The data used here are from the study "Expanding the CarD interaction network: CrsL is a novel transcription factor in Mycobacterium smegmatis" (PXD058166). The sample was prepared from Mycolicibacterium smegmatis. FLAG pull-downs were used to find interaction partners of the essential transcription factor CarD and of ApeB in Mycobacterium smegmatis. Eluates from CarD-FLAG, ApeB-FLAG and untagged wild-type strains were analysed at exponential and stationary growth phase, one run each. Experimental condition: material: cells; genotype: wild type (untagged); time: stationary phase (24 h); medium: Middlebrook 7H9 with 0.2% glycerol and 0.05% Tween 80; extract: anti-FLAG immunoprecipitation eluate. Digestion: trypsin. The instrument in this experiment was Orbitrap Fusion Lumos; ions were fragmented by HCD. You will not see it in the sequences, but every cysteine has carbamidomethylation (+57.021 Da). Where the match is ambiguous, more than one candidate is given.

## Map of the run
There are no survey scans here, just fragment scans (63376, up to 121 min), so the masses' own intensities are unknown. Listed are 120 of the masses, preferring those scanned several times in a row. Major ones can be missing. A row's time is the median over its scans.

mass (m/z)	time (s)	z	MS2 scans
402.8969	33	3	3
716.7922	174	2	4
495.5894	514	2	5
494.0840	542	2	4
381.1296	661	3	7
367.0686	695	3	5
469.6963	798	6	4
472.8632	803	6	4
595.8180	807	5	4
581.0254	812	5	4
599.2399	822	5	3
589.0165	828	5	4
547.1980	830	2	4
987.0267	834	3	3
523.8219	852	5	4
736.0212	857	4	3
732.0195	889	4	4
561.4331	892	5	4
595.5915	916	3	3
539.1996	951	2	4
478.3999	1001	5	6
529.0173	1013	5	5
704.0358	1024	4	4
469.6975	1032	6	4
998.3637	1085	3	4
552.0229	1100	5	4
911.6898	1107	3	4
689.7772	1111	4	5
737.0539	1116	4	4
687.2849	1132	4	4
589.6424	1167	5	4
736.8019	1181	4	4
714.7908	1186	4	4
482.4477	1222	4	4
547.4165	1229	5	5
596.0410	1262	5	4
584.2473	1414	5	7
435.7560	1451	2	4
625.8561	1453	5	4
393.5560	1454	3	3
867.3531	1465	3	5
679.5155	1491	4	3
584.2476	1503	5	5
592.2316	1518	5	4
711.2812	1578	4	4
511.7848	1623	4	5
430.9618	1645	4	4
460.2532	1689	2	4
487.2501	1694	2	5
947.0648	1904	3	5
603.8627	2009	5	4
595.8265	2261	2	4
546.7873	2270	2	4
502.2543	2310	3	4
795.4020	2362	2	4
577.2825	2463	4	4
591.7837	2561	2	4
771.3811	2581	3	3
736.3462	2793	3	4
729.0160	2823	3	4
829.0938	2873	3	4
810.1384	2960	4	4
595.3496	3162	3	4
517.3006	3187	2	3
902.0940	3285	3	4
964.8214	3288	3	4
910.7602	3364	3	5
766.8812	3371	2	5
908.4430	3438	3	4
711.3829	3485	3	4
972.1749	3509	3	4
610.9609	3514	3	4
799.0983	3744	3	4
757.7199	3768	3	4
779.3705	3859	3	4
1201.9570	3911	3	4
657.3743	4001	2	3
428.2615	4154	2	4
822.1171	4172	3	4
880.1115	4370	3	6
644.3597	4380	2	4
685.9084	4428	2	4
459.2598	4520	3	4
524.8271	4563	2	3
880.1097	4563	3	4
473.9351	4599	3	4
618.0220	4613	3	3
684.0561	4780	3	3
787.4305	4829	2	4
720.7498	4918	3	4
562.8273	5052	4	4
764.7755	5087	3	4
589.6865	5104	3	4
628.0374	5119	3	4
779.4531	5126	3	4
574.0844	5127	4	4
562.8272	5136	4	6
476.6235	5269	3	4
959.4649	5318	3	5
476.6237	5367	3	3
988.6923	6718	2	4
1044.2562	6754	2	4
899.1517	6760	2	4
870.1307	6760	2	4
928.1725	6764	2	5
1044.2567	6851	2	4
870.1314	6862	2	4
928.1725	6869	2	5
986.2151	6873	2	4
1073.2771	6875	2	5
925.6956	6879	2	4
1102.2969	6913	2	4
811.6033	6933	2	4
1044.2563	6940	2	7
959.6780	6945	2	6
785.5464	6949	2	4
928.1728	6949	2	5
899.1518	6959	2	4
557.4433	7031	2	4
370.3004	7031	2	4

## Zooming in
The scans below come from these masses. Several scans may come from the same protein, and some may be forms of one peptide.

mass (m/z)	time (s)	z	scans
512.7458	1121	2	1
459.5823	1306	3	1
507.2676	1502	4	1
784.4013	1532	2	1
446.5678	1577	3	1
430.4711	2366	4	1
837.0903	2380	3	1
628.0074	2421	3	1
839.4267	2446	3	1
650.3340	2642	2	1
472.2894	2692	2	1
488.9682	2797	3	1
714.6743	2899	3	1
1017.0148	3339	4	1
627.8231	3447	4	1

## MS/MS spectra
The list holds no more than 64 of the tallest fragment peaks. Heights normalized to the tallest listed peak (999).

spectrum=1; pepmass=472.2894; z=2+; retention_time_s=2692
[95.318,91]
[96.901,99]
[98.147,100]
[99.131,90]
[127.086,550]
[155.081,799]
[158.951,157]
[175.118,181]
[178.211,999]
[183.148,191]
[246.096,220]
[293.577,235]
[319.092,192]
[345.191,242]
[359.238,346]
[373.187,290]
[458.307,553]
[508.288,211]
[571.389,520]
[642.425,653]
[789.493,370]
Annotated peaks: y1 +R = 175.118, y3 +IA = 359.238, y4 +V = 458.307, y5 +I = 571.389, y6 +A = 642.425, y7 +F = 789.493, b2 +GP = 155.081, b4 +FA = 373.187, a2 = 127.086, a4 = 345.191
Best match: GPFAIVIAR (confidence 99%)

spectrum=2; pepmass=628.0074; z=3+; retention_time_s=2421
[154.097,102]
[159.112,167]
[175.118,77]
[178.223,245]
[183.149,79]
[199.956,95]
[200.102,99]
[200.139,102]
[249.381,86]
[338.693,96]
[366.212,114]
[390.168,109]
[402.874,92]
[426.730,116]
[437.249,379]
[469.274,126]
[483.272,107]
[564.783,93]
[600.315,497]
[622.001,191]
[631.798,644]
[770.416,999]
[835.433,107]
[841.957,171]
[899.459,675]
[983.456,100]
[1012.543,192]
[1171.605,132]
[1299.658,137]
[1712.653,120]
Annotated peaks: y1 +R = 175.118, y3 +YV = 437.249, y4 +Y = 600.315, y6 +GL = 770.416, y7 +E = 899.459, y8 +I = 1012.543, y11 +ESA = 1299.658, y15++ = 841.957, b2 +QA = 200.102, b4-H2O = 366.212, b9-H2O++ = 426.730, b10-H2O++ = 483.272, p-H2O+++ = 622.001, int AK = 200.139
Best match: QAALAKESAIEGLYYVR (confidence 99%)

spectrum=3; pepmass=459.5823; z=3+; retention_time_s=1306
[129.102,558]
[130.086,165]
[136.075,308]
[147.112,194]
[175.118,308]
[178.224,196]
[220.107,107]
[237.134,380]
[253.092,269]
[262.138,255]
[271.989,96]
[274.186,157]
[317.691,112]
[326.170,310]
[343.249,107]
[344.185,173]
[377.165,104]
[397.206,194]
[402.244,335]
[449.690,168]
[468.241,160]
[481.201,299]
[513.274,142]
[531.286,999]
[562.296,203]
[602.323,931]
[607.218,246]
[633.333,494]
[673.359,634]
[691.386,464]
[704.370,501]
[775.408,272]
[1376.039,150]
Annotated peaks: y1 +R = 175.118, y2 +V = 274.186, y3 +Q = 402.244, y4 +E = 531.286, y5 +A = 602.323, y6 +A = 673.359, b2 +VH = 237.134, b5 +PLD = 562.296, b6 +A = 633.333, b7 +A = 704.370, b8 +A = 775.408, y4-H2O = 513.274, int PLD = 326.170, int PLDA = 397.206, int PLDAA = 468.241
Best match: VHPLDAAAAEQVR (confidence 99%)

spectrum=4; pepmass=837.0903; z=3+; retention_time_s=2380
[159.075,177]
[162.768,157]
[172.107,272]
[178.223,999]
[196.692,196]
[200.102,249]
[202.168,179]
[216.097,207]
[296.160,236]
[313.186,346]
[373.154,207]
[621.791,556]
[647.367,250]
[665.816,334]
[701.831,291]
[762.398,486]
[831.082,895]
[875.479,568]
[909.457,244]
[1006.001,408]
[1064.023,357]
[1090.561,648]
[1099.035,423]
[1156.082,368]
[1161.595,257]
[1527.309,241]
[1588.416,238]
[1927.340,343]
Annotated peaks: y6 = 647.367, y7 +D = 762.398, y8 +I = 875.479, y10 +SQ = 1090.561, y11 +A = 1161.595, y19++ = 1006.001, y21++ +AD = 1099.035, b2 +QA = 200.102, b3 +L = 313.186, b3-NH3 = 296.160, b13-H2O++ = 665.816, b14-NH3++ = 701.831, a2 = 172.107, p-H2O+++ = 831.082, int AS = 159.075, int SQ = 216.097
Best match: QALADASERYTAAASQIDQATTVK (confidence 90%)

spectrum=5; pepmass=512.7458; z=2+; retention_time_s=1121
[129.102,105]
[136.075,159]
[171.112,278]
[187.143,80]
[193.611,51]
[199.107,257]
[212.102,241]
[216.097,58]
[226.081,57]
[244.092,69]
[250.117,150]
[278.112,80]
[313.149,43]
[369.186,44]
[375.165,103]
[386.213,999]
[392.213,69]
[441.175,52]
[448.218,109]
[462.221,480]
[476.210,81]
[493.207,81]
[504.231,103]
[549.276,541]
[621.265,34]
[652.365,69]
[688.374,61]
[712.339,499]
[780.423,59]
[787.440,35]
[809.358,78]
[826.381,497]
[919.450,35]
Annotated peaks: y4 = 386.213, y4++ = 193.611, y5 +Y = 549.276, y6 +Y = 712.339, y7 +N = 826.381, y8++ +P = 462.221, b2 +TP = 199.107, b3 +N = 313.149, b4 +Y = 476.210, y4-NH3 = 369.186, y7-NH3 = 809.358, b5-H2O = 621.265, a2 = 171.112, a4 = 448.218, p-NH3++ = 504.231, int PN = 212.102, int NY-CO = 250.117, int NY = 278.112, int PNY = 375.165, int NYY = 441.175, imm. Y = 136.075
Best match: TPNYYPGGR (confidence 99%)

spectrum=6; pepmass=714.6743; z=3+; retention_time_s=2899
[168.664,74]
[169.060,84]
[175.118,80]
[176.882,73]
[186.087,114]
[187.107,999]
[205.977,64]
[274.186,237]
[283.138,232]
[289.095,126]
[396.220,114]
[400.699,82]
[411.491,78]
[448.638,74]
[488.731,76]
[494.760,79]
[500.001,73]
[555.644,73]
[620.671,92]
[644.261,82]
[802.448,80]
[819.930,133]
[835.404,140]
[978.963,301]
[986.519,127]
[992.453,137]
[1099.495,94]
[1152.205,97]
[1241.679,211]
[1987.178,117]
Annotated peaks: y1 +R = 175.118, y2 +V = 274.186, y14++ = 835.404, y17++ +GTE = 978.963, b2 +GQ = 186.087, b2-NH3 = 169.060
Best match: GQGTEFDSLREYVVGDDVR (confidence 60%)

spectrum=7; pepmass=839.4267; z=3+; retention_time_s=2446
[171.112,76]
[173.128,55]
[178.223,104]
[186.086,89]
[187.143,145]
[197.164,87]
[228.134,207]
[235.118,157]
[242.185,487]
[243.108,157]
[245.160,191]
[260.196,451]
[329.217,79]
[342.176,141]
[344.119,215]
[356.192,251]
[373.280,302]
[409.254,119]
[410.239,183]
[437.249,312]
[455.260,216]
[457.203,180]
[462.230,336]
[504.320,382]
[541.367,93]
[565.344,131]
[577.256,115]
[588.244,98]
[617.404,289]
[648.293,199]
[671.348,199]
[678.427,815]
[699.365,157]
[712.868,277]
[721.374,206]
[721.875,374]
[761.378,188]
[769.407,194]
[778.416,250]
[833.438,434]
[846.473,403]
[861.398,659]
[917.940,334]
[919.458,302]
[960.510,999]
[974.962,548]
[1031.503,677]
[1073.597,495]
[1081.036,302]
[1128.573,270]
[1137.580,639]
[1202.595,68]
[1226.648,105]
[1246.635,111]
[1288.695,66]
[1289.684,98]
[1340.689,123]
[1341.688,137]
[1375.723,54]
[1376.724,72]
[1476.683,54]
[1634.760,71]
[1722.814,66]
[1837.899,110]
Annotated peaks: y4 = 462.230, y5 +D = 577.256, y6 +A = 648.293, y7 +L = 761.378, y12 = 1246.635, y14 +DD = 1476.683, y16 +GT = 1634.760, y17++ +S = 861.398, y18++ +L = 917.940, y19++ +N = 974.962, y20++ +L = 1031.503, y21++ +V = 1081.036, b2 +LG = 171.112, b3 +G = 228.134, b4 +Q = 356.192, b5 +V = 455.260, b5-H2O = 437.249, b12-H2O = 1137.580, int GGQ = 243.108, int GGQV = 342.176
Best match: LGGQVLNLSGTDDASKQALADASER (confidence 99%)

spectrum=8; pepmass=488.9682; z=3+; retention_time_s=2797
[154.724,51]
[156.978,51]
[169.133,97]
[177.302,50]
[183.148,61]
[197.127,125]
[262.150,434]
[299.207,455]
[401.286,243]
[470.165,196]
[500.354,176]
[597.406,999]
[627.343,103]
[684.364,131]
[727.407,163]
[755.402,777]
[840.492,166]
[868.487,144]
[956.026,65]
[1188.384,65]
Annotated peaks: y3 +LIR = 401.286, y4 +V = 500.354, y5 +P = 597.406, y5++ = 299.207, b5 = 627.343, b6 +G = 684.364, b7 +A = 755.402, b8 +I = 868.487, a7 = 727.407, a8 = 840.492, int PV-CO = 169.133, int PV = 197.127
Best match: LRELDGAIPVLIR (confidence 99%)

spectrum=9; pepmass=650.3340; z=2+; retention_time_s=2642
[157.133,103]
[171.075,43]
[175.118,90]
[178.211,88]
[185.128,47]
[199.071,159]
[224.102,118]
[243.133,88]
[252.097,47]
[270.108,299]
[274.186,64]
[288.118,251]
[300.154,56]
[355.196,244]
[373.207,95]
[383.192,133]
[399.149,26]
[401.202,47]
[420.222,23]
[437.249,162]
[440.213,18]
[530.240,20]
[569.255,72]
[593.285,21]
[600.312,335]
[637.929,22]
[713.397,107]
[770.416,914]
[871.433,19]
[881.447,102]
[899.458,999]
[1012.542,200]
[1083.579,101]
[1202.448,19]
Relative to scan 2, the neutral mass is about 582.35 Da lighter. Shared peaks include scan 2's y1, y3, y4, y6, y7 and y8.
Annotated peaks: y1 +R = 175.118, y2 +V = 274.186, y3 +Y = 437.249, y4 +Y = 600.312, y5 +L = 713.397, y6 +G = 770.416, y7 +E = 899.458, y8 +I = 1012.542, y9 +A = 1083.579, b3 +ESA = 288.118, b4 +I = 401.202, b5 +E = 530.240, y3-NH3 = 420.222, y7-H2O = 881.447, b2-H2O = 199.071, b3-H2O = 270.108, b4-H2O = 383.192, b6-H2O = 569.255, a4 = 373.207, int AI-CO = 157.133, int AI = 185.128, int IE = 243.133, int IEG = 300.154, int LYY = 440.213
Best match: ESAIEGLYYVR (confidence 99%)

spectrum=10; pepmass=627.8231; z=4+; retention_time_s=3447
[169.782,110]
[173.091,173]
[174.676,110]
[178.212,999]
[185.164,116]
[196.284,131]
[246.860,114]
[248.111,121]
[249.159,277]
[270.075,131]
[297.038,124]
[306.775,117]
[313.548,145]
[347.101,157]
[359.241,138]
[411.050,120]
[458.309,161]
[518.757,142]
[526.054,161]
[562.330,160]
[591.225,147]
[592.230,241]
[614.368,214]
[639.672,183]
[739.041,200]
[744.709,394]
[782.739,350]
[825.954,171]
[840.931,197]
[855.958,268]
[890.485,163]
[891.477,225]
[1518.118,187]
Annotated peaks: y3 +IAR = 359.241, y4 +V = 458.309, y11++ = 614.368, y14++ +FFE = 825.954, y15++ +E = 890.485, y16+++ +H = 639.672, y19+++ +DEA = 744.709, a2 = 249.159
Best match: YLDEAHEFFEQRGPFAIVIAR (confidence 90%)

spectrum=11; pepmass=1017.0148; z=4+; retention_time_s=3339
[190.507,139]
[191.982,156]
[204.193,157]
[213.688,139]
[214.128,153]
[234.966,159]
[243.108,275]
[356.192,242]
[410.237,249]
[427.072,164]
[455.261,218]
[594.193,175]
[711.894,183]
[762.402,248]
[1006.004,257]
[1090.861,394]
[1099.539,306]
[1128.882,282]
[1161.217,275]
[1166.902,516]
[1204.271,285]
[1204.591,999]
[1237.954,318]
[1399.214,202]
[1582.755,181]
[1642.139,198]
Annotated peaks: y7 = 762.402, y19++ = 1006.004, y32+++ = 1090.861, y35+++ +LNL = 1204.271, b4 = 356.192, b5 +V = 455.261, int GGQ = 243.108
Best match: LGGQVLNLSGTDDASKQALADASERYTAAASQIDQATTVK (confidence 60%)

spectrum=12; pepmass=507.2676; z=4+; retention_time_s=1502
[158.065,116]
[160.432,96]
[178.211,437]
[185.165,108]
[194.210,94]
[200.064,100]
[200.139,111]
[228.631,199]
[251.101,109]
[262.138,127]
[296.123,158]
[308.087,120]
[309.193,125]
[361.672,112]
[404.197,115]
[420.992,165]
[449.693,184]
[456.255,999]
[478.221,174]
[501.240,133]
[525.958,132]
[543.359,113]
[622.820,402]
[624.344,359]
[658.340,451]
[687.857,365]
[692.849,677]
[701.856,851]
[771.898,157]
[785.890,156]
Annotated peaks: y4 = 456.255, y4++ = 228.631, y6 +PA = 624.344, b10++ = 622.820, b11++ +A = 658.340, b12++ +S = 701.856, b12-H2O++ = 692.849
Best match: RINFEGREIEASPAPSPR (confidence 60%)

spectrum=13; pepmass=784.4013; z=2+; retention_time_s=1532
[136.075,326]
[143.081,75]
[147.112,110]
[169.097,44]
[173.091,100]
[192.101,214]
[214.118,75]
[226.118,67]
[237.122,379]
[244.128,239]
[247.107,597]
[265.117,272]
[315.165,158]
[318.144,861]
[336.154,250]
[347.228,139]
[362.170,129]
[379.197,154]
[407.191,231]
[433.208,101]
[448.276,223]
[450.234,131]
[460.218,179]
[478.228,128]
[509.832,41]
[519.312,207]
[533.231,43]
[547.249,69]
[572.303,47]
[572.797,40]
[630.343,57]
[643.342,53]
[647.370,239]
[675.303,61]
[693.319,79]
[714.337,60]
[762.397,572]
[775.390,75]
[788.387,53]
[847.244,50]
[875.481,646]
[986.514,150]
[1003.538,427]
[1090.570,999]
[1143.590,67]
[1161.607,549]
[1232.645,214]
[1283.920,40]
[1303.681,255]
Relative to scan 4, the neutral mass is about 941.46 Da lighter. The peaks in common include scan 4's y6, y7, y8, y10 and y11.
Annotated peaks: y1 +K = 147.112, y3 +TV = 347.228, y4 +T = 448.276, y5 +A = 519.312, y6 +Q = 647.370, y7 +D = 762.397, y8 +I = 875.481, y9 +Q = 1003.538, y10 +S = 1090.570, y11 +A = 1161.607, y12 +A = 1232.645, y13 +A = 1303.681, b2 +YT = 265.117, b3 +A = 336.154, b4 +A = 407.191, b5 +A = 478.228, b7 +SQ = 693.319, y6-NH3 = 630.343, y9-NH3 = 986.514, y11-H2O = 1143.590, y11-H2O++ = 572.303, y11-NH3++ = 572.797, y13-H2O++ = 643.342, b2-H2O = 247.107, b3-H2O = 318.144, b5-H2O = 460.218, b6-H2O = 547.249, b7-H2O = 675.303, b8-H2O = 788.387, a2 = 237.122, a4 = 379.197, a5 = 450.234, p-H2O++ = 775.390, int AA = 143.081, int TA = 173.091, int AAA = 214.118, int TAA-H2O = 226.118, int TAA = 244.128, int TAAA = 315.165, imm. Y = 136.075
Best match: YTAAASQIDQATTVK (confidence 99%)

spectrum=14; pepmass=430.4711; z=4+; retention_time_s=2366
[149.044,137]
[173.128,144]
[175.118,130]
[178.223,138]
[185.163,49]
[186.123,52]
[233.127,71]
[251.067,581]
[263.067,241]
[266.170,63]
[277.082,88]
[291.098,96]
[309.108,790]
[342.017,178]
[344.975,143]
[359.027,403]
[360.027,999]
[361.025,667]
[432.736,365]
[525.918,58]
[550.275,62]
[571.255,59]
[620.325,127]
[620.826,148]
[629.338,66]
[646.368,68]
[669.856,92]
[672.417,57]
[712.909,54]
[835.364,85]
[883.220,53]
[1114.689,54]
Annotated peaks: y1 +R = 175.118, y4++ +RVT = 266.170, y7++ +AFD = 432.736, y10++ +DFL = 620.325, y11++ +V = 669.856, y5-NH3 = 629.338, y10++ M+1 = 620.826
Best match: AGDHVDFLAFDRVTR (confidence 90%)

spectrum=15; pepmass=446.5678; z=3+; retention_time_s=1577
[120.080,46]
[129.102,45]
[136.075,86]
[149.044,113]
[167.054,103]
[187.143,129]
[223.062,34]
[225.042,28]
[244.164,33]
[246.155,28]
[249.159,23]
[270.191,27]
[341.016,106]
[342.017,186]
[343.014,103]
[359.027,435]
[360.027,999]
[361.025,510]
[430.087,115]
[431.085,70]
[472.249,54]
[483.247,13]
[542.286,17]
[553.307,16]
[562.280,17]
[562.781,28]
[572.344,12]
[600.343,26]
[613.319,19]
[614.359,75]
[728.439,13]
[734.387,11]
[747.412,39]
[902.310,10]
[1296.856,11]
Annotated peaks: y2 +AR = 246.155, y4 +PE = 472.249, y5 +K = 600.343, y6 +F = 747.412, y8++ +SM = 483.247, y10++ +GT = 562.280, a2 = 187.143, a3 = 244.164, imm. F = 120.080
Best match: TIGTSMFKPEAR (confidence 90%)

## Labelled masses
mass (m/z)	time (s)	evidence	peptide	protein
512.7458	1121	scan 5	TPNYYPGGR	DUF1542 domain-containing protein (A0R1A4)
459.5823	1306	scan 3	VHPLDAAAAEQVR	Lipoprotein (A0R5K1)
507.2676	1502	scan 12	RINFEGREIEASPAPSPR (uncertain)	DUF1542 domain-containing protein (A0R1A4), if the peptide is right
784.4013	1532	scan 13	YTAAASQIDQATTVK	DUF1542 domain-containing protein (A0R1A4)
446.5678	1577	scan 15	TIGTSMFKPEAR	Membrane protein (A0QQG9)
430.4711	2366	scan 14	AGDHVDFLAFDRVTR	Lipoprotein (A0R5K1)
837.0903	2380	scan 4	QALADASERYTAAASQIDQATTVK	DUF1542 domain-containing protein (A0R1A4)
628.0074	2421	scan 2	QAALAKESAIEGLYYVR	DUF1542 domain-containing protein (A0R1A4)
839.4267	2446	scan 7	LGGQVLNLSGTDDASKQALADASER	DUF1542 domain-containing protein (A0R1A4)
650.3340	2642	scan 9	ESAIEGLYYVR	DUF1542 domain-containing protein (A0R1A4)
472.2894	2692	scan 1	GPFAIVIAR	Membrane protein (A0QQG9)
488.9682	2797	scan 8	LRELDGAIPVLIR	Lipoprotein (A0R5K1)
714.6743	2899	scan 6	GQGTEFDSLREYVVGDDVR (uncertain)	Lipoprotein (A0R5K1), if the peptide is right
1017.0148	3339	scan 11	LGGQVLNLSGTDDASKQALADASERYTAAASQIDQATTVK (uncertain)	DUF1542 domain-containing protein (A0R1A4), if the peptide is right
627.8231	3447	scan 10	YLDEAHEFFEQRGPFAIVIAR	Membrane protein (A0QQG9)

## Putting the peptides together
- Scans 1, 10 and 15: 3 peptides of Membrane protein (MSMEG_0750, A0QQG9). These scans cover residues 105-116 and 122-142 of its 240 residues.
- Scans 2, 4, 5, 7, 9 and 13: 6 peptides of DUF1542 domain-containing protein (MSMEG_4681, A0R1A4). These scans cover residues 49-105 and 154-162 of its 272 residues. Scans 11 and 12 may belong here too.
- Scans 3, 8 and 14: 3 peptides of Lipoprotein (MSMEG_6220, A0R5K1). These scans cover residues 100-112, 172-184 and 275-289 of its 440 residues. Scan 6 may belong here too.